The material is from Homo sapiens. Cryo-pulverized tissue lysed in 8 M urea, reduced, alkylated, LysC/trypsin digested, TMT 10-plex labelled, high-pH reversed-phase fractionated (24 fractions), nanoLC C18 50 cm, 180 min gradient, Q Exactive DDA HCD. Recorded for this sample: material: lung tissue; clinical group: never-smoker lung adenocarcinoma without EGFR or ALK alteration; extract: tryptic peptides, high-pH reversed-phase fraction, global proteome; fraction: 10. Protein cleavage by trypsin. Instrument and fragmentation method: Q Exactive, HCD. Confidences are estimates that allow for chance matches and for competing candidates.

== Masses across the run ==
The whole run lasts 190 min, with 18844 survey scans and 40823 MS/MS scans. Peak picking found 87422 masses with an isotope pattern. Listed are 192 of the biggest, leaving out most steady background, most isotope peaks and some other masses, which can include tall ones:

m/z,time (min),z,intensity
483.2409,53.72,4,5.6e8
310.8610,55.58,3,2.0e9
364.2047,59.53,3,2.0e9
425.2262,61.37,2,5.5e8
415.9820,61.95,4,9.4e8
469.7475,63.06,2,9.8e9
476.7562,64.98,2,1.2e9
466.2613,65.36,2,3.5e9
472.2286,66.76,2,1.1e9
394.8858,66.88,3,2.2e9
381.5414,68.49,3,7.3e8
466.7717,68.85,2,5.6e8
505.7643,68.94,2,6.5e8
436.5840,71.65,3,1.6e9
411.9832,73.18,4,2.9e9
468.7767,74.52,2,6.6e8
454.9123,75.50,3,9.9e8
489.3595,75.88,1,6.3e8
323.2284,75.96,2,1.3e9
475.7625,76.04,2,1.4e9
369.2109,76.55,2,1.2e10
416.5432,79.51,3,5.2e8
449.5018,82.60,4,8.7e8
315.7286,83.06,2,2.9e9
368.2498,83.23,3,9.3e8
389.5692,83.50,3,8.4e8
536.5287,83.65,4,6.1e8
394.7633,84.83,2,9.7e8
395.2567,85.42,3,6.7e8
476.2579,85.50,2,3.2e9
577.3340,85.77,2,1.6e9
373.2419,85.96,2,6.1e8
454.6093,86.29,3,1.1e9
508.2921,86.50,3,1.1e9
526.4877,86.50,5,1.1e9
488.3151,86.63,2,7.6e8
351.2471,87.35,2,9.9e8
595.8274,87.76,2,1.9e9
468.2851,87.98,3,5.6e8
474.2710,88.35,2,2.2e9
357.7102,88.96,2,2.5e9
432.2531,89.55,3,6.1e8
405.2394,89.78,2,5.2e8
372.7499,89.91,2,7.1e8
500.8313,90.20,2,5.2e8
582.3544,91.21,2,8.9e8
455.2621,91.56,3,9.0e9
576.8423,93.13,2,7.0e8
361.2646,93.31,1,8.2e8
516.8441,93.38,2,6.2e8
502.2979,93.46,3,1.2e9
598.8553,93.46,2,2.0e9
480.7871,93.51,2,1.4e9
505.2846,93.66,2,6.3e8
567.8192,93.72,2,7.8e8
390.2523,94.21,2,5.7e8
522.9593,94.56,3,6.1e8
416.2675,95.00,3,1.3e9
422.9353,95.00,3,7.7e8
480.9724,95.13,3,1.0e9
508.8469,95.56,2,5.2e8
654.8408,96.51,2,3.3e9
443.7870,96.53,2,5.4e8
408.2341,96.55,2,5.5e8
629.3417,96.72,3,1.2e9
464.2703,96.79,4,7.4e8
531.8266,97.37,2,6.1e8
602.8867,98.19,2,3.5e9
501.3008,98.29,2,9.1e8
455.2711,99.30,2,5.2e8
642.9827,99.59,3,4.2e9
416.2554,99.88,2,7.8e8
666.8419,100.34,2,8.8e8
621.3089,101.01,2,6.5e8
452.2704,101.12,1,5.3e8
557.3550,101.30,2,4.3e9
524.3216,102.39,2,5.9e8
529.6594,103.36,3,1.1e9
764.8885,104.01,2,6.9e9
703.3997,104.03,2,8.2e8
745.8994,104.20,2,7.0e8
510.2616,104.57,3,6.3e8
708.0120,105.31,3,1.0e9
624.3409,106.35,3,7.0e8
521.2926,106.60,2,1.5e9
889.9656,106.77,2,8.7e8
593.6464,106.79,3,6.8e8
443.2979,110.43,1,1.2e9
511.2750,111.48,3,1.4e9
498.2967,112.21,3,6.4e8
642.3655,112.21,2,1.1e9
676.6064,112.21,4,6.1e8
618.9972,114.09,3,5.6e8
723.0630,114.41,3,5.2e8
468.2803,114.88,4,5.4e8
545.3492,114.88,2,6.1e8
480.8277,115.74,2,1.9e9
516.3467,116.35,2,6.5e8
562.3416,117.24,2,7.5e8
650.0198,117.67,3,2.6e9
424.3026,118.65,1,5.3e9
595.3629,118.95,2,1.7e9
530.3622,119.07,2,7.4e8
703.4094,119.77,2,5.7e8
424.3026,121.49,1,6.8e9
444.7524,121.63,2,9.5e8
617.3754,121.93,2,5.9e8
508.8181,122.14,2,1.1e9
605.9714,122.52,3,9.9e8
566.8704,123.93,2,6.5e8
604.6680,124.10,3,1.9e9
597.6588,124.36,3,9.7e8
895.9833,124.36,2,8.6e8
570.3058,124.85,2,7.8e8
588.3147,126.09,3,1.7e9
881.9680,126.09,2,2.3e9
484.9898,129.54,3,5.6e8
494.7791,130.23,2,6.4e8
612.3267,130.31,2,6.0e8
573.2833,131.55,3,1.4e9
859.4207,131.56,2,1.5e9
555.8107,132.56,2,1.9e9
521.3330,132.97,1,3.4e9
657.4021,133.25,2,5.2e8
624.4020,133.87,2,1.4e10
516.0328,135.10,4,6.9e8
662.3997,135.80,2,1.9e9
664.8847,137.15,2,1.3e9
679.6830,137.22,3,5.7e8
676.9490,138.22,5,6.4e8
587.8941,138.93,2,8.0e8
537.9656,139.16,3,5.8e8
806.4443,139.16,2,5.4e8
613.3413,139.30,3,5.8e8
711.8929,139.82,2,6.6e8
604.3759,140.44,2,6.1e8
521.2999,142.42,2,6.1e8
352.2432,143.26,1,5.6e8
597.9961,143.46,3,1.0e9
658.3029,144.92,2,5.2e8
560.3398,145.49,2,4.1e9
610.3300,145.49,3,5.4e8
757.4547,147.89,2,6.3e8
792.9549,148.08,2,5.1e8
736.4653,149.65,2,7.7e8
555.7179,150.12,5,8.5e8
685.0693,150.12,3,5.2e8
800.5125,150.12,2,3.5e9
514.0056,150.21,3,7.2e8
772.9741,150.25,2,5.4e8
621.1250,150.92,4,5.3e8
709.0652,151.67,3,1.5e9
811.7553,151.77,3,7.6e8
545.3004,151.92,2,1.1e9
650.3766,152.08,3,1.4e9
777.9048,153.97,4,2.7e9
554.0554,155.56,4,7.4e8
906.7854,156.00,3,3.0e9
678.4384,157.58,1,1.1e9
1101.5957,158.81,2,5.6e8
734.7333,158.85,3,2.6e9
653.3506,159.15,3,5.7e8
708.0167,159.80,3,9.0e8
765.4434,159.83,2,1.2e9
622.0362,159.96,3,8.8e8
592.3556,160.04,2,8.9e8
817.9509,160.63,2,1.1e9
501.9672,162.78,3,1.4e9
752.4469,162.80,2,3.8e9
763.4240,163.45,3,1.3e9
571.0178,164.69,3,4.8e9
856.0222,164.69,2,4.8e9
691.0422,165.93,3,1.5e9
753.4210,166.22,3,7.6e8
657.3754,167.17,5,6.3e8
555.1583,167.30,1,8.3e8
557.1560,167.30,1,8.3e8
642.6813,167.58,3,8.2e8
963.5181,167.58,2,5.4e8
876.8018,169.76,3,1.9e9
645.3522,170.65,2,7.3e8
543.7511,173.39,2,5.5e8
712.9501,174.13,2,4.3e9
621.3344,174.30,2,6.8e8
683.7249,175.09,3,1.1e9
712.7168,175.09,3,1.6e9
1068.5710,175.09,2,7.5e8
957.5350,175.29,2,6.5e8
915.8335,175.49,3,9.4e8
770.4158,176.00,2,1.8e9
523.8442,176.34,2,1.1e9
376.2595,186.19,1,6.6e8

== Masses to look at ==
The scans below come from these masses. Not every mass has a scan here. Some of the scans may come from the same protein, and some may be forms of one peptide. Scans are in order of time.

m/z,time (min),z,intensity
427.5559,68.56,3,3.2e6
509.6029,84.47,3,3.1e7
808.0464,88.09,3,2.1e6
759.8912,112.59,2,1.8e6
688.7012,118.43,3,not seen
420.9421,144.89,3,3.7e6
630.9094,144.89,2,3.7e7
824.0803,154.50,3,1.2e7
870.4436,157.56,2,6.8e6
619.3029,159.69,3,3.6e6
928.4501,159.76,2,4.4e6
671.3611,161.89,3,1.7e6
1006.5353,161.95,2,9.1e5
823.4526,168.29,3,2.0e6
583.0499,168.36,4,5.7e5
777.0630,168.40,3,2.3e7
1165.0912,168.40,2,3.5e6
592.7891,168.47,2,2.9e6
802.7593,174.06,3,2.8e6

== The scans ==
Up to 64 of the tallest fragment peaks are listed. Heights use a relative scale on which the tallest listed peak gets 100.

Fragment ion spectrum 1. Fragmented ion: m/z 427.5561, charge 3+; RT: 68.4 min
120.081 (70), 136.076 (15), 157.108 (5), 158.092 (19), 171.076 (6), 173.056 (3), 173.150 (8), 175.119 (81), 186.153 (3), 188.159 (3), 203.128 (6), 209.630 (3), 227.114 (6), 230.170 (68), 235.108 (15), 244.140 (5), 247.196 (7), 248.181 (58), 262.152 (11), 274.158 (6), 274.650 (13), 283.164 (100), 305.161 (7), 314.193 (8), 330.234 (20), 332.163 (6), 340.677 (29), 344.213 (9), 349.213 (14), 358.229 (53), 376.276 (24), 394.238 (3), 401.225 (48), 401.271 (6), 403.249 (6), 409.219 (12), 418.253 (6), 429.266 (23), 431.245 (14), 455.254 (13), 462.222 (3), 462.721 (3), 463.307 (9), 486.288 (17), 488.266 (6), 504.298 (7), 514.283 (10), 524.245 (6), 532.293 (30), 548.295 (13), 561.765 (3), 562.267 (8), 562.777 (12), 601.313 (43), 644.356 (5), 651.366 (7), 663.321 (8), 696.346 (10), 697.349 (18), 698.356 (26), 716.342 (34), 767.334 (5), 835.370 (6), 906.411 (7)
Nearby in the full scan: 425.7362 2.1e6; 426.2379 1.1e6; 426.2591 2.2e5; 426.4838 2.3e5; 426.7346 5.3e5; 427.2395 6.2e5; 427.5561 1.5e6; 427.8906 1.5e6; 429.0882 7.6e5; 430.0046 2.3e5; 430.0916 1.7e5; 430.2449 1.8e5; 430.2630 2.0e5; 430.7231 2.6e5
Identified fragments:
* 175.119 = y1 +R
* 418.253 = y3 +SR
* 209.630 = y3 2+
* 283.164 = y4 2+ +F
* 340.677 = y5 2+ +D
* 462.222 = y8 2+ +AGD
* 358.229 = b1 +(+229.16)-Q
* 429.266 = b2 +A
* 486.288 = b3 +G
* 601.313 = b4 +D
* 716.342 = b5 +D
* 157.108 = y1-H2O
* 158.092 = y1-NH3
* 314.193 = y2-NH3
* 401.225 = y3-NH3
* 548.295 = y4-NH3
* 274.158 = y4-H2O 2+
* 274.650 = y4-NH3 2+
* 663.321 = y5-NH3
* 332.163 = y5-NH3 2+
* 835.370 = y7-NH3
* 906.411 = y8-NH3
* 330.234 = a1
* 401.271 = a2
* 173.056 = int. GD
* 235.108 = int. FS
* 244.140 = int. SR
* 120.081 = Imm-F
* 230.170 = tag ion
* 462.721 = y8 2+ iso1
Best hit: (+229.16)-QAGDDFSRR
Chance of being right: 99%
Protein: Apoptosis regulator Bcl-2 (BCL2, P10415)

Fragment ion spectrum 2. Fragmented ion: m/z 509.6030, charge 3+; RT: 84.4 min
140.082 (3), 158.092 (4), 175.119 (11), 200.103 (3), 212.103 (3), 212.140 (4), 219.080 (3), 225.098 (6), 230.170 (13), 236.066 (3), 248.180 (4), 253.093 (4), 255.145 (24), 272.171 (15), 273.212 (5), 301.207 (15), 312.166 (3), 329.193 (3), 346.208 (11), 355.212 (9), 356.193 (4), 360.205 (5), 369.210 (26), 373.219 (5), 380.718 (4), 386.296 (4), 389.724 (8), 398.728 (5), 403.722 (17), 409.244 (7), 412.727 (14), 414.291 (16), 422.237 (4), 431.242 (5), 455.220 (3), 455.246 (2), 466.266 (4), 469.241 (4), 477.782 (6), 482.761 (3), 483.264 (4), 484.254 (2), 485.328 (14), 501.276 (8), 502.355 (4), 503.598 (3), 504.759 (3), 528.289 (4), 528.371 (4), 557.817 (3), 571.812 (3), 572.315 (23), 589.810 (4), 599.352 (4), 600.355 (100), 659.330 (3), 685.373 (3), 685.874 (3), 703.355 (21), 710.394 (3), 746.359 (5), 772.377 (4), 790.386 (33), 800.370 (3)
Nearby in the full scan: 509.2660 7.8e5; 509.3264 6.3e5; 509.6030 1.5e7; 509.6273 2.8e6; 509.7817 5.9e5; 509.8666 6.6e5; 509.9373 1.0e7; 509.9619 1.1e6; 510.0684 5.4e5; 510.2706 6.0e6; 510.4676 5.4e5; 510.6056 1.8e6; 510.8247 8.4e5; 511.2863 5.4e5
Identified fragments:
* 175.119 = y1 +R
* 272.171 = y2 +P
* 373.219 = y3 +T
* 501.276 = y4 +Q
* 572.315 = y5 +A
* 703.355 = y6 +M
* 790.386 = y7 +S
* 301.207 = b1 +(+229.16)-A
* 414.291 = b2 +L
* 485.328 = b3 +A
* 600.355 = b4 +D
* 369.210 = b5 2+ +H
* 412.727 = b6 2+ +S
* 158.092 = y1-NH3
* 255.145 = y2-NH3
* 355.212 = y3-H2O
* 356.193 = y3-NH3
* 483.264 = y4-H2O
* 484.254 = y4-NH3
* 772.377 = y7-H2O
* 455.220 = y8-H2O 2+
* 360.205 = b5-H2O 2+
* 403.722 = b6-H2O 2+
* 469.241 = b7-H2O 2+
* 504.759 = b8-H2O 2+
* 273.212 = a1
* 386.296 = a2
* 503.598 = prec-H2O 3+
* 200.103 = int. AQ
* 219.080 = int. SM
* 225.098 = int. HS
* 253.093 = int. DH
* 230.170 = tag ion
Best hit: (+229.16)-ALADHSMAQTPR
Chance of being right: 99%
Protein: Signal recognition particle receptor subunit alpha (SRPRA, P08240)

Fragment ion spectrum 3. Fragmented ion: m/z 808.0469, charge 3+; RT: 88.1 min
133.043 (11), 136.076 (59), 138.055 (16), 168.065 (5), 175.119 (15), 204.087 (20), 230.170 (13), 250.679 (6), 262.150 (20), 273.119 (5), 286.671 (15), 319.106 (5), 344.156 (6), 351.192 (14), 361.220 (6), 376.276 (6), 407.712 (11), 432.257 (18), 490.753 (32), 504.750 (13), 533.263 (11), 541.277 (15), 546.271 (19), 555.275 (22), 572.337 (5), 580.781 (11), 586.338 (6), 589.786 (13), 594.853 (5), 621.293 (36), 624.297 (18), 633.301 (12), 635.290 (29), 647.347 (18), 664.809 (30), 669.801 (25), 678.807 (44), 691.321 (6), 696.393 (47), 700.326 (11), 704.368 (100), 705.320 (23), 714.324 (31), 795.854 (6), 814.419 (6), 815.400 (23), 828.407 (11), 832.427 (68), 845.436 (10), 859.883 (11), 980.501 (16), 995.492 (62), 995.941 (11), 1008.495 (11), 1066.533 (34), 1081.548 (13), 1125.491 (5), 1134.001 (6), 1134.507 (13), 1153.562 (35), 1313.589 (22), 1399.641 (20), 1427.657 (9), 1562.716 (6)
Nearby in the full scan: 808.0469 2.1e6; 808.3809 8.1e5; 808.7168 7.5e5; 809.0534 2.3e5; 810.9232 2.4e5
Identified fragments:
* 175.119 = y1 +R
* 262.150 = y2 +S
* 361.220 = y3 +V
* 432.257 = y4 +A
* 647.347 = y6 +SQ
* 704.368 = y7 +G
* 832.427 = y8 +Q
* 995.492 = y9 +Y
* 1066.533 = y10 +A
* 1153.562 = y11 +S
* 1313.589 = y12 +C(+57.02)
* 572.337 = b3 +(+229.16)-ARD
* 286.671 = b3 2+
* 351.192 = b4 2+ +E
* 845.436 = b6 +GS
* 1008.495 = b7 +Y
* 504.750 = b7 2+
* 555.275 = b8 2+ +T
* 635.290 = b9 2+ +C(+57.02)
* 678.807 = b10 2+ +S
* 714.324 = b11 2+ +A
* 795.854 = b12 2+ +Y
* 859.883 = b13 2+ +Q
* 995.941 = b16 2+ +GSQ
* 814.419 = y8-H2O
* 815.400 = y8-NH3
* 407.712 = y8-H2O 2+
* 828.407 = b6-NH3
* 546.271 = b8-H2O 2+
* 669.801 = b10-H2O 2+
* 705.320 = b11-H2O 2+
* 980.501 = a7
* 273.119 = int. QGS
* 319.106 = int. C(+57.02)SA
* 344.156 = int. GSQA
* 133.043 = Imm-C(cam)
* 136.076 = Imm-Y
* 230.170 = tag ion
Best hit: (+229.16)-ARDEGSYTC(+57.02)SAYQGSQAVSR
Chance of being right: 99%
Protein: Papilin (PAPLN, O95428)

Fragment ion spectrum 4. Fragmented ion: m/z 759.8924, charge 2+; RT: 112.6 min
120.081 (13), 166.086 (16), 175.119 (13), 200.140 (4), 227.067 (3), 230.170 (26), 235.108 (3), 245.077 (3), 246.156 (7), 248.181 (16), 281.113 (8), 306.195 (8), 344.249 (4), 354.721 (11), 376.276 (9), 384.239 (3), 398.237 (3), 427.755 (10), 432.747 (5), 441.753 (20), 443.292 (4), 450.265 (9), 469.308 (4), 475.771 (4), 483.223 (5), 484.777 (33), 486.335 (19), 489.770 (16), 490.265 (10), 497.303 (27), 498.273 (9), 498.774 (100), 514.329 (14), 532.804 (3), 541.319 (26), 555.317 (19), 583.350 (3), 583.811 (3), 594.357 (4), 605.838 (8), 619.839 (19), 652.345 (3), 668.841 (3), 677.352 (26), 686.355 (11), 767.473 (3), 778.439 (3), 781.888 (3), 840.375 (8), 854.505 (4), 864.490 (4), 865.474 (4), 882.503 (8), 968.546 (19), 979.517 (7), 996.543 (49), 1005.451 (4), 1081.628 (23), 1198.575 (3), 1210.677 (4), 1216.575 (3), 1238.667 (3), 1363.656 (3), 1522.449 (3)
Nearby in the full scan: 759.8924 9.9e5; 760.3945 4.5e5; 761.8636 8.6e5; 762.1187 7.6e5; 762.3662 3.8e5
Identified fragments:
* 166.086 = y1 +F
* 281.113 = y2 +D
* 1005.451 = y9
* 443.292 = b2 +(+229.16)-RG
* 514.329 = b3 +A
* 398.237 = b6 2+ +PPS
* 882.503 = b7 +S
* 441.753 = b7 2+
* 996.543 = b8 +N
* 498.774 = b8 2+
* 555.317 = b9 2+ +I
* 1238.667 = b10 +E
* 619.839 = b10 2+
* 677.352 = b11 2+ +D
* 497.303 = b3-NH3
* 594.357 = b4-NH3
* 778.439 = b6-NH3
* 864.490 = b7-H2O
* 865.474 = b7-NH3
* 432.747 = b7-H2O 2+
* 979.517 = b8-NH3
* 489.770 = b8-H2O 2+
* 490.265 = b8-NH3 2+
* 668.841 = b11-NH3 2+
* 486.335 = a3
* 854.505 = a7
* 968.546 = a8
* 1210.677 = a10
* 227.067 = int. ED-H2O
* 245.077 = int. ED
* 483.223 = int. PPSSN
* 120.081 = Imm-F
* 230.170 = tag ion
Best hit: (+229.16)-RGAPPSSNIEDF
Chance of being right: 99%
Protein: Matrin-3 (MATR3, P43243)

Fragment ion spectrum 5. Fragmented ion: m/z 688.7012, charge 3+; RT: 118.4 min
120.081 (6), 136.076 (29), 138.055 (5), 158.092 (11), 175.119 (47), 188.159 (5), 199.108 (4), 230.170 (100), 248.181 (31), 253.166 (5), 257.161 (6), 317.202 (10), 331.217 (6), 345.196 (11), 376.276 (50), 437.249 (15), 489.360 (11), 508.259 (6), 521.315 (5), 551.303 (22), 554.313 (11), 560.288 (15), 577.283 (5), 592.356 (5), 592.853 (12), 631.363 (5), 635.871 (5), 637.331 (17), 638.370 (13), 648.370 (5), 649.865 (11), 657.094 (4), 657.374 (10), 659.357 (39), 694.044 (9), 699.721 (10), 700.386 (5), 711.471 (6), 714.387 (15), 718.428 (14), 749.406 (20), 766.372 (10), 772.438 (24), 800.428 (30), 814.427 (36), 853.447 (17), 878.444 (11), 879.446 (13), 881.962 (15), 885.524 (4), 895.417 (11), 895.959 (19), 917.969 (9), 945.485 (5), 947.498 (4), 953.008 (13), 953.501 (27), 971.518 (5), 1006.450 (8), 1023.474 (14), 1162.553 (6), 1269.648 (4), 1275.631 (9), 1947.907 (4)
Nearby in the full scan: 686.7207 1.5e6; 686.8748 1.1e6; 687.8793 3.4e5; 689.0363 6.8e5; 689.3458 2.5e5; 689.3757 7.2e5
Identified fragments:
* 175.119 = y1 +R
* 437.249 = y3 +YV
* 637.331 = y5 +AE
* 766.372 = y6 +E
* 895.417 = y7 +E
* 1023.474 = y8 +Q
* 853.447 = y15 2+
* 560.288 = b4
* 659.357 = b5 +V
* 772.438 = b6 +I
* 885.524 = b7 +L
* 521.315 = b8 2+ +R
* 649.865 = b10 2+ +QE
* 714.387 = b11 2+ +E
* 814.427 = b13 2+ +AE
* 895.959 = b14 2+ +Y
* 945.485 = b15 2+ +V
* 158.092 = y1-NH3
* 257.161 = y2-NH3
* 1006.450 = y8-NH3
* 1162.553 = y9-NH3
* 1275.631 = y10-NH3
* 331.217 = a1
* 631.363 = a5
* 136.076 = Imm-Y
* 230.170 = tag ion
Best hit: (+229.16)-Q(+0.98)GSGVILRQEEAEYVR
Chance of being right: 98%
Protein: Adapter molecule crk (CRK, P46108)

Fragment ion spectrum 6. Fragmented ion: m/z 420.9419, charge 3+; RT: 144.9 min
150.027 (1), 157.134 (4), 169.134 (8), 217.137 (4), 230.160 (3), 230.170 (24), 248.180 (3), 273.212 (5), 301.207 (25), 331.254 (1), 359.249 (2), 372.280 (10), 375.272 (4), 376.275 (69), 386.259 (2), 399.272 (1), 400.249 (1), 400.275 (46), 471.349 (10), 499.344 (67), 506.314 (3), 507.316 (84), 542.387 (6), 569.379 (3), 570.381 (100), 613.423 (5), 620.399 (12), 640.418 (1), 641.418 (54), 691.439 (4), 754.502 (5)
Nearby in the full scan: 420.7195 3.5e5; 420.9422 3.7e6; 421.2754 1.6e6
Identified fragments:
* 376.275 = y1 +K(+229.16)
* 507.316 = y2 +M
* 620.399 = y3 +L
* 691.439 = y4 +A
* 301.207 = b1 +(+229.16)-A
* 400.275 = b2 +V
* 499.344 = b3 +V
* 570.381 = b4 +A
* 641.418 = b5 +A
* 754.502 = b6 +L
* 359.249 = y1-NH3
* 273.212 = a1
* 372.280 = a2
* 471.349 = a3
* 542.387 = a4
* 613.423 = a5
* 230.170 = tag ion
Best hit: (+229.16)-AVVAALMK(+229.16)
Chance of being right: 99%
Protein: Signal recognition particle receptor subunit alpha (SRPRA, P08240)

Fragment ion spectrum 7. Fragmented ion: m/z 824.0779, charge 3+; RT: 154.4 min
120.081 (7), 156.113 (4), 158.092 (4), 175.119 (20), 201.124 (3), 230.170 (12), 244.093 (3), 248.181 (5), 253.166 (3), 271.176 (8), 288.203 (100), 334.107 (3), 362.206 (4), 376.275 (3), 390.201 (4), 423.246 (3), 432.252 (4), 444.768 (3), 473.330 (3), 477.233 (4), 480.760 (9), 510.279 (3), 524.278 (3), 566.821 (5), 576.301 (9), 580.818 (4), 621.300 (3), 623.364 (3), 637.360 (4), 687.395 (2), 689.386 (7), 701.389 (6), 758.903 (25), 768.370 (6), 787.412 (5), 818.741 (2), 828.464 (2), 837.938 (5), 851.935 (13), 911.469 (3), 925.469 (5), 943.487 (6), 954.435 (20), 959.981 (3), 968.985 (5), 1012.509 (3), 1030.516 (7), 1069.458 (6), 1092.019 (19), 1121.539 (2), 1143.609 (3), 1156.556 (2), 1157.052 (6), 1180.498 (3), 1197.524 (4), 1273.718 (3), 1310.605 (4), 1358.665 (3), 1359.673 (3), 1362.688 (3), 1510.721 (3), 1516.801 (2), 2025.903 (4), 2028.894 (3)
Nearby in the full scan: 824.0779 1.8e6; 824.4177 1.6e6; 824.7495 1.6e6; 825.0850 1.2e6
Identified fragments:
* 175.119 = y1 +R
* 288.203 = y2 +L
* 621.300 = y5 +SMD
* 768.370 = y6 +F
* 954.435 = y8 +GE
* 1069.458 = y9 +D
* 1197.524 = y10 +Q
* 1310.605 = y11 +L
* 1510.721 = y13 +SL
* 390.201 = b1 +(+229.16)-C(+57.02)
* 477.233 = b2 +S
* 576.301 = b3 +V
* 689.386 = b4 +I
* 423.246 = b5 2+ +R
* 480.760 = b6 2+ +D
* 524.278 = b7 2+ +S
* 580.818 = b8 2+ +L
* 1273.718 = b9 +L
* 637.360 = b9 2+
* 701.389 = b10 2+ +Q
* 1516.801 = b11 +D
* 758.903 = b11 2+
* 787.412 = b12 2+ +G
* 851.935 = b13 2+ +E
* 925.469 = b14 2+ +F
* 968.985 = b15 2+ +S
* 1092.019 = b17 2+ +MD
* 158.092 = y1-NH3
* 271.176 = y2-NH3
* 1180.498 = y10-NH3
* 828.464 = b5-NH3
* 943.487 = b6-NH3
* 1030.516 = b7-NH3
* 1143.609 = b8-NH3
* 959.981 = b15-H2O 2+
* 362.206 = a1
* 201.124 = int. SL
* 244.093 = int. QD
* 334.107 = int. SMD
* 120.081 = Imm-F
* 230.170 = tag ion
Best hit: (+229.16)-C(+57.02)SVIRDSLLQDGEFSMDLR
Chance of being right: 99%
Protein: Profilin-1 (PFN1, P07737)

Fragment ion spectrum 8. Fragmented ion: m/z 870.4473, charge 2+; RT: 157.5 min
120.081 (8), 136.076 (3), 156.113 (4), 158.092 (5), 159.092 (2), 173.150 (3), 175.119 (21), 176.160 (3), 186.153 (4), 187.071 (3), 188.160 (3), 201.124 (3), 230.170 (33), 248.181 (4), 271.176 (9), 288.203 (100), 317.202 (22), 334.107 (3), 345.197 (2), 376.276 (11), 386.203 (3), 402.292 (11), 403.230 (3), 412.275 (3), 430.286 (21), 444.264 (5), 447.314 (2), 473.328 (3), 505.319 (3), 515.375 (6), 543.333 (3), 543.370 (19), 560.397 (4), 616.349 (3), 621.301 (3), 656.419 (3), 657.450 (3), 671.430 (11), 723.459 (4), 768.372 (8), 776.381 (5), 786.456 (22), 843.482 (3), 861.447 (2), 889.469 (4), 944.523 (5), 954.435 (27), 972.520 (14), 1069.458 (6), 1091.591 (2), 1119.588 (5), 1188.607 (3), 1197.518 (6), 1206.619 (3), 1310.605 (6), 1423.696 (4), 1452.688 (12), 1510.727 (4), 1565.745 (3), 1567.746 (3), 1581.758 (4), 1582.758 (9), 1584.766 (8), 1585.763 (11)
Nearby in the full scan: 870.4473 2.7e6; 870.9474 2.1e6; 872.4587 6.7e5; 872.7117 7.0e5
Relative to scan 7, this peptide measures about 730.33 Da lighter. Recurring here: scan 7's y1, y2, y5, y6, y8, y9, y10 and y11. Moved by the same mass: scan 7's b11 to 786.456 (b5 here).
Identified fragments:
* 175.119 = y1 +R
* 288.203 = y2 +L
* 403.230 = y3 +D
* 621.301 = y5 +SM
* 768.372 = y6 +F
* 954.435 = y8 +GE
* 1069.458 = y9 +D
* 1197.518 = y10 +Q
* 1310.605 = y11 +L
* 1423.696 = y12 +L
* 317.202 = b1 +(+229.16)-S
* 430.286 = b2 +L
* 543.370 = b3 +L
* 671.430 = b4 +Q
* 786.456 = b5 +D
* 843.482 = b6 +G
* 972.520 = b7 +E
* 1119.588 = b8 +F
* 1206.619 = b9 +S
* 1452.688 = b11 +MD
* 158.092 = y1-NH3
* 271.176 = y2-NH3
* 386.203 = y3-NH3
* 412.275 = b2-H2O
* 1188.607 = b9-H2O
* 402.292 = a2
* 515.375 = a3
* 944.523 = a7
* 1091.591 = a8
* 861.447 = prec-H2O 2+
* 187.071 = int. GE
* 334.107 = int. SMD
* 120.081 = Imm-F
* 230.170 = tag ion
Best hit: (+229.16)-SLLQDGEFSMDLR
Chance of being right: 99%
Protein: Profilin-1 (PFN1, P07737)

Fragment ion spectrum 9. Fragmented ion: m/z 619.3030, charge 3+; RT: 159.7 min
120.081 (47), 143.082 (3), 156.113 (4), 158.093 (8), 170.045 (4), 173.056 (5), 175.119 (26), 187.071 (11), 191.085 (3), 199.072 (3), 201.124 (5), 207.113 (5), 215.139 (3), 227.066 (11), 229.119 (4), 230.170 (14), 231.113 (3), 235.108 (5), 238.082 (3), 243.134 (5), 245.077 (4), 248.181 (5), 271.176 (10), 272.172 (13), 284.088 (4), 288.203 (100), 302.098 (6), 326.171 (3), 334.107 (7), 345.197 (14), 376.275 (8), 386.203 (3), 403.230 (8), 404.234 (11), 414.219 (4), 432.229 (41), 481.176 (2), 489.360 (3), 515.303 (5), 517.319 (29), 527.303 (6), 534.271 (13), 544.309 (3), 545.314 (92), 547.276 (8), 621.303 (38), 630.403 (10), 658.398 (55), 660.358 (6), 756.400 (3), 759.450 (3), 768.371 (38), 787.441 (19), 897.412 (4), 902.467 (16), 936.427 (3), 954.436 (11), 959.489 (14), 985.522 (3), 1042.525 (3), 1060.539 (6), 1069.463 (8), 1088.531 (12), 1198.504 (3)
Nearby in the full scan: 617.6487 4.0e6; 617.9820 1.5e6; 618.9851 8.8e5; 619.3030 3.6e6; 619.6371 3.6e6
Relative to scan 8, this peptide measures about 116.01 Da heavier. Recurring here: scan 8's y1, y2, y3, y5, y6, y8 and y9. Shifted by that mass: that scan's b4 to 787.441 (b5 here), b5 to 902.467 (b6 here), b6 to 959.489 (b7 here), b7 to 1088.531 (b8 here).
Identified fragments:
* 175.119 = y1 +R
* 288.203 = y2 +L
* 403.230 = y3 +D
* 534.271 = y4 +M
* 621.303 = y5 +S
* 768.371 = y6 +F
* 897.412 = y7 +E
* 954.436 = y8 +G
* 1069.463 = y9 +D
* 1198.504 = y10 +Q(+0.98)
* 345.197 = b1 +(+229.16)-D
* 432.229 = b2 +S
* 545.314 = b3 +L
* 658.398 = b4 +L
* 787.441 = b5 +Q(+0.98)
* 902.467 = b6 +D
* 959.489 = b7 +G
* 1088.531 = b8 +E
* 158.093 = y1-NH3
* 271.176 = y2-NH3
* 386.203 = y3-NH3
* 936.427 = y8-H2O
* 414.219 = b2-H2O
* 527.303 = b3-H2O
* 404.234 = a2
* 517.319 = a3
* 630.403 = a4
* 759.450 = a5
* 1060.539 = a8
* 173.056 = int. DG
* 187.071 = int. GE
* 201.124 = int. SL
* 207.113 = int. FS-CO
* 215.139 = int. LQ(+0.98)-CO
* 229.119 = int. DL
* 235.108 = int. FS
* 243.134 = int. LQ(+0.98)
* 245.077 = int. Q(+0.98)D
* 302.098 = int. Q(+0.98)DG
* 334.107 = int. SMD
* 481.176 = int. FSMD
* 120.081 = Imm-F
* 230.170 = tag ion
Best hit: (+229.16)-DSLLQ(+0.98)DGEFSMDLR
Chance of being right: 99%
Protein: Profilin-1 (PFN1, P07737)

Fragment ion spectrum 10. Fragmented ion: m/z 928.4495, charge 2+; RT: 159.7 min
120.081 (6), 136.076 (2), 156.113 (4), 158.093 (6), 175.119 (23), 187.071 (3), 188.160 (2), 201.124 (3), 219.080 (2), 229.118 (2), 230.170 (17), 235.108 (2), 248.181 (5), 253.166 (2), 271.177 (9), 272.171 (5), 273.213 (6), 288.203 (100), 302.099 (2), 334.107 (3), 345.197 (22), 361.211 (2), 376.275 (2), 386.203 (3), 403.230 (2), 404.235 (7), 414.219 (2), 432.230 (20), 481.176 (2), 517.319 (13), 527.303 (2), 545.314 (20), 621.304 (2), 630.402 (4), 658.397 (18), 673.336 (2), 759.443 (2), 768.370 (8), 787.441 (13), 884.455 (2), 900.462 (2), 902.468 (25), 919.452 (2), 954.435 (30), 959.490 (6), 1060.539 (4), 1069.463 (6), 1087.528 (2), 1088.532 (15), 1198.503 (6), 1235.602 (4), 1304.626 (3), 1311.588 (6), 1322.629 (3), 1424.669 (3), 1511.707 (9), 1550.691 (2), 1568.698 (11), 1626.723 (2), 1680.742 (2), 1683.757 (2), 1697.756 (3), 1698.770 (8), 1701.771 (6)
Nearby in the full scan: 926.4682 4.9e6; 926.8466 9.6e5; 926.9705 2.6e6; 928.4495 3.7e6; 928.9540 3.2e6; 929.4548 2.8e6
Same neutral mass as scan 9, in a different charge state and at about the same time. Recurring here: scan 9's y1, y2, y3, y5, y6, y8, y9 and y10.
Identified fragments:
* 175.119 = y1 +R
* 288.203 = y2 +L
* 403.230 = y3 +D
* 621.304 = y5 +SM
* 768.370 = y6 +F
* 954.435 = y8 +GE
* 1069.463 = y9 +D
* 1198.503 = y10 +Q(+0.98)
* 1311.588 = y11 +L
* 1424.669 = y12 +L
* 1511.707 = y13 +S
* 345.197 = b1 +(+229.16)-D
* 432.230 = b2 +S
* 545.314 = b3 +L
* 658.397 = b4 +L
* 787.441 = b5 +Q(+0.98)
* 902.468 = b6 +D
* 959.490 = b7 +G
* 1088.532 = b8 +E
* 1235.602 = b9 +F
* 1322.629 = b10 +S
* 1568.698 = b12 +MD
* 158.093 = y1-NH3
* 271.177 = y2-NH3
* 386.203 = y3-NH3
* 414.219 = b2-H2O
* 527.303 = b3-H2O
* 884.455 = b6-H2O
* 1304.626 = b10-H2O
* 1550.691 = b12-H2O
* 404.235 = a2
* 517.319 = a3
* 630.402 = a4
* 759.443 = a5
* 1060.539 = a8
* 919.452 = prec-H2O 2+
* 187.071 = int. GE
* 201.124 = int. SL
* 219.080 = int. SM
* 229.118 = int. DL
* 235.108 = int. FS
* 302.099 = int. Q(+0.98)DG
* 334.107 = int. SMD
* 481.176 = int. FSMD
* 120.081 = Imm-F
* 230.170 = tag ion
Best hit: (+229.16)-DSLLQ(+0.98)DGEFSMDLR
Chance of being right: 99%
Protein: Profilin-1 (PFN1, P07737)

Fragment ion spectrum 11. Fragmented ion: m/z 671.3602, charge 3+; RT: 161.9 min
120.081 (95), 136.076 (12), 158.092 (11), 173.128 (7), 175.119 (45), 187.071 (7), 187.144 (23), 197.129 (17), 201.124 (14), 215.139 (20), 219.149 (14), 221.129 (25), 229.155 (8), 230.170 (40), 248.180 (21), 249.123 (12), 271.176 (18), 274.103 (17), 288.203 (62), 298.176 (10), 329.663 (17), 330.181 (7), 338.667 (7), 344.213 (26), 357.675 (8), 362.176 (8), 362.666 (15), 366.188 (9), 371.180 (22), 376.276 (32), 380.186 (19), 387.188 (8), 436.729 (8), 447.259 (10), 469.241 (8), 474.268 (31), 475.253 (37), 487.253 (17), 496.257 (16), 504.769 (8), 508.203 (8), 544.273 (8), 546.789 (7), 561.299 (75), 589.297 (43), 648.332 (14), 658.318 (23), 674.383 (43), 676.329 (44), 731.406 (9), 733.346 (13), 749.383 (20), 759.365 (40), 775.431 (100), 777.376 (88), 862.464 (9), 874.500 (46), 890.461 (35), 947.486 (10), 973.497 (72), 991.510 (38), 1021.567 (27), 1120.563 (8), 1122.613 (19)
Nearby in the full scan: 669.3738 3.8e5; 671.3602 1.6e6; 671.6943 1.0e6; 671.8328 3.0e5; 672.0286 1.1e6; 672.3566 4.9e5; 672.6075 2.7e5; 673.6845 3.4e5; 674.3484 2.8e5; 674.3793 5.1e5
Identified fragments:
* 175.119 = y1 +R
* 288.203 = y2 +L
* 474.268 = y4 +GE
* 561.299 = y5 +S
* 674.383 = y6 +L
* 775.431 = y7 +T
* 874.500 = y8 +V
* 1021.567 = y9 +F
* 1122.613 = y10 +T
* 344.213 = b1 +(+229.16)-N
* 475.253 = b2 +M
* 589.297 = b3 +N
* 676.329 = b4 +S
* 777.376 = b5 +T
* 890.461 = b6 +L
* 991.510 = b7 +T
* 158.092 = y1-NH3
* 271.176 = y2-NH3
* 544.273 = y5-NH3
* 658.318 = b4-H2O
* 759.365 = b5-H2O
* 973.497 = b7-H2O
* 1120.563 = b8-H2O
* 447.259 = a2
* 648.332 = a4
* 749.383 = a5
* 862.464 = a6
* 173.128 = int. VT-CO
* 187.071 = int. GE
* 187.144 = int. TL-CO
* 197.129 = int. TL-H2O
* 201.124 = int. VT
* 215.139 = int. TL
* 221.129 = int. TF-CO
* 249.123 = int. TF
* 274.103 = int. SGE
* 387.188 = int. LSGE
* 120.081 = Imm-F
* 230.170 = tag ion
Best hit: (+229.16)-NMNSTLTFVTLSGELR
Chance of being right: 99%
Protein: Phenazine biosynthesis-like domain-containing protein (PBLD, P30039)

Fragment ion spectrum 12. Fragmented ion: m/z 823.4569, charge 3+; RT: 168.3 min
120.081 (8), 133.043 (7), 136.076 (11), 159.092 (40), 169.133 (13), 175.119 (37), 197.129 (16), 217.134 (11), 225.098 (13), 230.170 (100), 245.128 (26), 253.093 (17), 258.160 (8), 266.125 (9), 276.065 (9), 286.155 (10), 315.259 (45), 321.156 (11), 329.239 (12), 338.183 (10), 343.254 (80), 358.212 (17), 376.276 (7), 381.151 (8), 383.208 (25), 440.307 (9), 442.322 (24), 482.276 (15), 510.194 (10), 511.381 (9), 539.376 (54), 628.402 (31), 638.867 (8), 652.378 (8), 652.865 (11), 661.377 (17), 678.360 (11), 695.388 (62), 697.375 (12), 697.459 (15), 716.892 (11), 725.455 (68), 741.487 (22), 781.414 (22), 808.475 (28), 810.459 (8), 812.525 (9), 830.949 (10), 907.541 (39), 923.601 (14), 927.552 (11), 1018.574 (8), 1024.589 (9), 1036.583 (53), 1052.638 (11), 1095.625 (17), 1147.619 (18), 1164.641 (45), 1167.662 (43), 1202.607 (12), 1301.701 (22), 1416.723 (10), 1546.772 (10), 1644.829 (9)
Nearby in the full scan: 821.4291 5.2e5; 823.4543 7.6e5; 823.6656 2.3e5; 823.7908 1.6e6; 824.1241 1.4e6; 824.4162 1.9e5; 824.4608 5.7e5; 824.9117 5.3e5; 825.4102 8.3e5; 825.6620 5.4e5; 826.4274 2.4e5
Identified fragments:
* 175.119 = y1 +R
* 338.183 = y2 +Y
* 695.388 = y5 +PFI
* 808.475 = y6 +L
* 907.541 = y7 +V
* 1036.583 = y8 +E
* 1164.641 = y9 +Q
* 1301.701 = y10 +H
* 1416.723 = y11 +D
* 1644.829 = y13 +VE
* 343.254 = b1 +(+229.16)-L
* 440.307 = b2 +P
* 539.376 = b3 +V
* 725.455 = b4 +W
* 923.601 = b6 +VV
* 1052.638 = b7 +E
* 1167.662 = b8 +D
* 652.865 = b9 2+ +H
* 716.892 = b10 2+ +Q
* 781.414 = b11 2+ +E
* 830.949 = b12 2+ +V
* 1147.619 = b17 2+
* 321.156 = y2-NH3
* 678.360 = y5-NH3
* 1018.574 = y8-H2O
* 315.259 = a1
* 511.381 = a3
* 697.459 = a4
* 169.133 = int. PV-CO
* 197.129 = int. PV
* 217.134 = int. PF-CO
* 225.098 = int. DH-CO
* 245.128 = int. PF
* 253.093 = int. DH
* 258.160 = int. VW-CO
* 266.125 = int. HQ
* 286.155 = int. VW
* 358.212 = int. LPF
* 381.151 = int. DHQ
* 383.208 = int. PVW
* 482.276 = int. PVWV
* 510.194 = int. EDHQ
* 120.081 = Imm-F
* 136.076 = Imm-Y
* 159.092 = Imm-W
* 230.170 = tag ion
Best hit: (+229.16)-LPVWVVEDHQEVLPFIYR
Chance of being right: 99%
Protein: UPF0489 protein C5orf22 (C5orf22, Q49AR2)

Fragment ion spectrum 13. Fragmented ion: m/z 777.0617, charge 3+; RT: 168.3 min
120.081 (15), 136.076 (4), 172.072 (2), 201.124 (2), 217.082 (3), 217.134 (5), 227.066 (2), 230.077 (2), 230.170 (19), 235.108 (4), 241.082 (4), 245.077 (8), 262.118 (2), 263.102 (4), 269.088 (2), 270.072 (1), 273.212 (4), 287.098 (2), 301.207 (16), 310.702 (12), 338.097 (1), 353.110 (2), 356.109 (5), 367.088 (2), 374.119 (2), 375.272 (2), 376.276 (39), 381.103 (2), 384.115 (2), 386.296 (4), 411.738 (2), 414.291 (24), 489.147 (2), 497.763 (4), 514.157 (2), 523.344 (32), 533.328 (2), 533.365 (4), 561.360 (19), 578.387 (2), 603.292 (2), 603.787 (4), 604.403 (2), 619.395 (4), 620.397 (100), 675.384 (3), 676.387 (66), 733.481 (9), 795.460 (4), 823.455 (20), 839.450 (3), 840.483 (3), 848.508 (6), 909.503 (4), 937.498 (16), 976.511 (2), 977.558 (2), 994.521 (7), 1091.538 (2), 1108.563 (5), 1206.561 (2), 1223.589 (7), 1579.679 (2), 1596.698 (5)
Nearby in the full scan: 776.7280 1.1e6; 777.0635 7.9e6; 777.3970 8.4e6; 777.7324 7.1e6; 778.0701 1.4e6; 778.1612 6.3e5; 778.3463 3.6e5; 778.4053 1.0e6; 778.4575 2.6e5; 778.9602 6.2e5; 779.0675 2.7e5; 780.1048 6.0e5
Identified fragments:
* 376.276 = y1 +K(+229.16)
* 523.344 = y2 +F
* 620.397 = y3 +P
* 310.702 = y3 2+
* 733.481 = y4 +L
* 848.508 = y5 +D
* 977.558 = y6 +E
* 301.207 = b1 +(+229.16)-A
* 414.291 = b2 +L
* 561.360 = b3 +F
* 676.387 = b4 +D
* 823.455 = b5 +F
* 937.498 = b6 +N
* 994.521 = b7 +G
* 1108.563 = b8 +N
* 1223.589 = b9 +D
* 1596.698 = b12 +EED
* 976.511 = b7-H2O
* 1091.538 = b8-NH3
* 1206.561 = b9-NH3
* 1579.679 = b12-NH3
* 273.212 = a1
* 386.296 = a2
* 533.365 = a3
* 795.460 = a5
* 909.503 = a6
* 172.072 = int. NG
* 217.082 = int. DE-CO
* 227.066 = int. DE-H2O
* 230.077 = int. ND
* 235.108 = int. FD-CO
* 245.077 = int. DE
* 262.118 = int. FN
* 263.102 = int. FD
* 287.098 = int. GND
* 356.109 = int. DEE-H2O
* 374.119 = int. DEE
* 489.147 = int. DEED
* 120.081 = Imm-F
* 230.170 = tag ion
Best hit: (+229.16)-ALFDFNGNDEEDLPFK(+229.16)
Chance of being right: 99%
Protein: Adapter molecule crk (CRK, P46108)

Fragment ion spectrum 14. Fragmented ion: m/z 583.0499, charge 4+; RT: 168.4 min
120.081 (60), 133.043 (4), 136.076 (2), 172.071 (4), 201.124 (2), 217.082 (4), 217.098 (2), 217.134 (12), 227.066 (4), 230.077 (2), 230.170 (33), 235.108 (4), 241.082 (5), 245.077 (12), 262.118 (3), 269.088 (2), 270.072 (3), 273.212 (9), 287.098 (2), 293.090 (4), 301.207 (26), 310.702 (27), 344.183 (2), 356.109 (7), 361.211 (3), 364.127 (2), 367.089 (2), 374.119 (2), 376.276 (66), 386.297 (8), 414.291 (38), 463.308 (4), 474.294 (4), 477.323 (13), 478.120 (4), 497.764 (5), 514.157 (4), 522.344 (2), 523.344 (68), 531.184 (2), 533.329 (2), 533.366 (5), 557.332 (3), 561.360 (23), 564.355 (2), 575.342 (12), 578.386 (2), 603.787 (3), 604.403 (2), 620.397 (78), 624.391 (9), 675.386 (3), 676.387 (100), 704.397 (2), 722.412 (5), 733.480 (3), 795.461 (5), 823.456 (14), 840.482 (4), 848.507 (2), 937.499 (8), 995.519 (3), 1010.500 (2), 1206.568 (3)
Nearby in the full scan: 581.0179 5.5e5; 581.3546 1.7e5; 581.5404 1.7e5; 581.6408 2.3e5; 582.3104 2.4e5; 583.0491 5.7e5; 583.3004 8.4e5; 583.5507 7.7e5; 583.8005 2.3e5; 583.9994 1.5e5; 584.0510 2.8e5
The same neutral mass as scan 13, in a different charge state and at about the same time. Shared peaks include that scan's b5, b6, y1, y2, y3, y3 2+, y4 and y5.
Identified fragments:
* 376.276 = y1 +K(+229.16)
* 523.344 = y2 +F
* 620.397 = y3 +P
* 310.702 = y3 2+
* 733.480 = y4 +L
* 848.507 = y5 +D
* 301.207 = b1 +(+229.16)-A
* 414.291 = b2 +L
* 561.360 = b3 +F
* 676.387 = b4 +D
* 823.456 = b5 +F
* 937.499 = b6 +N
* 1206.568 = b9-NH3
* 273.212 = a1
* 386.297 = a2
* 533.366 = a3
* 795.461 = a5
* 172.071 = int. NG
* 217.082 = int. DE-CO
* 227.066 = int. DE-H2O
* 230.077 = int. ND
* 245.077 = int. DE
* 262.118 = int. FN
* 287.098 = int. GND
* 356.109 = int. DEE-H2O
* 374.119 = int. DEE
* 120.081 = Imm-F
* 230.170 = tag ion
Best hit: (+229.16)-ALFDFNGNDEEDLPFK(+229.16)
Chance of being right: 99%
Protein: Adapter molecule crk (CRK, P46108)

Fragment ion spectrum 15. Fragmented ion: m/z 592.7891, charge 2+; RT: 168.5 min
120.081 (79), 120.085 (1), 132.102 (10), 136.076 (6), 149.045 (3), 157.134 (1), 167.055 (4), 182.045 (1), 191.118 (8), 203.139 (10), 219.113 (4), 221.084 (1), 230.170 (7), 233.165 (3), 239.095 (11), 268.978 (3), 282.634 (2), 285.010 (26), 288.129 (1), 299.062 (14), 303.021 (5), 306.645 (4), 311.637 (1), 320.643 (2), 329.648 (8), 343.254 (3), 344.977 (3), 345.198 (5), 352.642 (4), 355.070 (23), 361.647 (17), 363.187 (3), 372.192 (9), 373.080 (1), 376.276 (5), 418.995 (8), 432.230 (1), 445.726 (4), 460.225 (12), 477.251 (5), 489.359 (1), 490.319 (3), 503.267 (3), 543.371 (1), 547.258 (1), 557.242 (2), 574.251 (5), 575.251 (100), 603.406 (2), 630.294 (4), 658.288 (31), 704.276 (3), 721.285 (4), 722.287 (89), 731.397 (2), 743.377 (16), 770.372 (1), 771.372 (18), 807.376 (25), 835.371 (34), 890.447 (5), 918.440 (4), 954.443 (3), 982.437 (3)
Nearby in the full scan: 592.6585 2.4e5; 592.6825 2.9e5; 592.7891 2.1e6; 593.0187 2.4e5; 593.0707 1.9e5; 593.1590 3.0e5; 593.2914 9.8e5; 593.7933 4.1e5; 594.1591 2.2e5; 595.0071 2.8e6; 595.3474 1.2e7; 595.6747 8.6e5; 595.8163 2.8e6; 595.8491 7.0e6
Identified fragments:
* 132.102 = y1 +L
* 203.139 = y2 +A
* 345.198 = b1 +(+229.16)-D
* 460.225 = b2 +D
* 575.251 = b3 +D
* 722.287 = b4 +M(+15.99)
* 835.371 = b5 +L
* 982.437 = b6 +F
* 557.242 = b3-H2O
* 658.288 = b4-CH4SO
* 704.276 = b4-H2O
* 771.372 = b5-CH4SO
* 918.440 = b6-CH4SO
* 432.230 = a2
* 547.258 = a3
* 807.376 = a5
* 954.443 = a6
* 191.118 = int. FA-CO
* 219.113 = int. FA
* 120.081 = Imm-F
* 230.170 = tag ion
Best hit: (+229.16)-DDDM(+15.99)LFAL
Chance of being right: 99%
Protein: Target of Myb1 membrane trafficking protein (TOM1, O60784)

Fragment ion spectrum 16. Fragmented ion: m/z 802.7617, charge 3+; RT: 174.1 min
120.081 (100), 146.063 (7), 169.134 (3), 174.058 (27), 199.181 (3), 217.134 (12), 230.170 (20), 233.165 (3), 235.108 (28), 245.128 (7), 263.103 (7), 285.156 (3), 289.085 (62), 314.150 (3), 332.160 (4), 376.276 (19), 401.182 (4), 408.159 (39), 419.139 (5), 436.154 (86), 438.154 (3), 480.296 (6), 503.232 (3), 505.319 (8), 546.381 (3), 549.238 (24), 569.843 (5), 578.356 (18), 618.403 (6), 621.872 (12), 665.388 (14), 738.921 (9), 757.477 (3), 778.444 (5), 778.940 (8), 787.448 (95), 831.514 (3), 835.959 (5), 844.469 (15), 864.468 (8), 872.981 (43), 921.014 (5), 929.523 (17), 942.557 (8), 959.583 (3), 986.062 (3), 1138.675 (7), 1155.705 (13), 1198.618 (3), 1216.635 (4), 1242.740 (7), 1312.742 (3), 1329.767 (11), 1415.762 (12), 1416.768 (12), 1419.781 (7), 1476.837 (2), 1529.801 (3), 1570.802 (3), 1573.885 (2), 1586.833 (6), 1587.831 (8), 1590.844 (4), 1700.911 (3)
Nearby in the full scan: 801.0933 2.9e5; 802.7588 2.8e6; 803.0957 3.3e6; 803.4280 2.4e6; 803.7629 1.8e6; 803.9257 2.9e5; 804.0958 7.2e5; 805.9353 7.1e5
Identified fragments:
* 376.276 = y1 +K(+229.16)
* 505.319 = y2 +E
* 618.403 = y3 +I
* 959.583 = y6 +GQR
* 480.296 = y6 2+
* 1155.705 = y8 +PV
* 578.356 = y8 2+
* 1242.740 = y9 +S
* 621.872 = y9 2+
* 1329.767 = y10 +S
* 665.388 = y10 2+
* 1476.837 = y11 +F
* 738.921 = y11 2+
* 1573.885 = y12 +P
* 787.448 = y12 2+
* 844.469 = y13 2+ +N
* 872.981 = y14 2+ +G
* 929.523 = y15 2+ +L
* 986.062 = y16 2+ +L
* 174.058 = b1 +(+42.01)-M
* 289.085 = b2 +D
* 436.154 = b3 +F
* 549.238 = b4 +L
* 757.477 = y4-NH3
* 942.557 = y6-NH3
* 1138.675 = y8-NH3
* 569.843 = y8-NH3 2+
* 1312.742 = y10-NH3
* 778.444 = y12-H2O 2+
* 778.940 = y12-NH3 2+
* 835.959 = y13-NH3 2+
* 864.468 = y14-NH3 2+
* 921.014 = y15-NH3 2+
* 146.063 = a1
* 408.159 = a3
* 217.134 = int. PF-CO
* 235.108 = int. FS
* 245.128 = int. PF
* 263.103 = int. DF
* 285.156 = int. LGN
* 314.150 = int. PFS-H2O
* 332.160 = int. PFS
* 120.081 = Imm-F
* 230.170 = tag ion
Best hit: (+42.01)-MDFLLGNPFSSPVGQRIEK(+229.16)
Chance of being right: 99%
Protein: Target of Myb1 membrane trafficking protein (TOM1, O60784)

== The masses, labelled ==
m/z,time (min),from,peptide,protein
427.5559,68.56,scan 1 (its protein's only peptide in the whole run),(+229.16)-QAGDDFSRR,BCL2 (rests on one peptide)
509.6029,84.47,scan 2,(+229.16)-ALADHSMAQTPR,SRPRA
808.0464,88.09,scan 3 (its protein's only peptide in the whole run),(+229.16)-ARDEGSYTC(+57.02)SAYQGSQAVSR,PAPLN (rests on one peptide)
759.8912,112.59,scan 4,(+229.16)-RGAPPSSNIEDF,MATR3
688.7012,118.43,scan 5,(+229.16)-Q(+0.98)GSGVILRQEEAEYVR,CRK
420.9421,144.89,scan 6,(+229.16)-AVVAALMK(+229.16),SRPRA
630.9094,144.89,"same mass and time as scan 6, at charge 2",(+229.16)-AVVAALMK(+229.16),SRPRA
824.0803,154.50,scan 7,(+229.16)-C(+57.02)SVIRDSLLQDGEFSMDLR,PFN1
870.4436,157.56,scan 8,(+229.16)-SLLQDGEFSMDLR,PFN1
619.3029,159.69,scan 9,(+229.16)-DSLLQ(+0.98)DGEFSMDLR,PFN1
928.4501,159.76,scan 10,(+229.16)-DSLLQ(+0.98)DGEFSMDLR,PFN1
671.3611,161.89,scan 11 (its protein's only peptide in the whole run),(+229.16)-NMNSTLTFVTLSGELR,PBLD (rests on one peptide)
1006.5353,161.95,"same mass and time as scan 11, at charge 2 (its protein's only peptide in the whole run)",(+229.16)-NMNSTLTFVTLSGELR,PBLD (rests on one peptide)
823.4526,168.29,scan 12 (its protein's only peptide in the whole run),(+229.16)-LPVWVVEDHQEVLPFIYR,C5orf22 (rests on one peptide)
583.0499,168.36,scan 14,(+229.16)-ALFDFNGNDEEDLPFK(+229.16),CRK
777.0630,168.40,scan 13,(+229.16)-ALFDFNGNDEEDLPFK(+229.16),CRK
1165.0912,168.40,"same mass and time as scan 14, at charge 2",(+229.16)-ALFDFNGNDEEDLPFK(+229.16),CRK
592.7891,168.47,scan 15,(+229.16)-DDDM(+15.99)LFAL,TOM1
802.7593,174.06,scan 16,(+42.01)-MDFLLGNPFSSPVGQRIEK(+229.16),TOM1

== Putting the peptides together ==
- Scans 2 and 6: 2 peptides of Signal recognition particle receptor subunit alpha (SRPRA, P08240). These scans cover residues 569-580 and 630-637 of its 638 residues.
- Scans 5, 13 and 14: 2 peptides of Adapter molecule crk (CRK, P46108). These scans cover residues 123-154 of its 304 residues.
- Scans 7, 8, 9 and 10: 3 peptides of Profilin-1 (PFN1, P07737). These scans cover residues 71-89 of its 140 residues.
- Scans 15 and 16: 2 peptides of Target of Myb1 membrane trafficking protein (TOM1, O60784). These scans cover residues 1-19 and 485-492 of its 492 residues.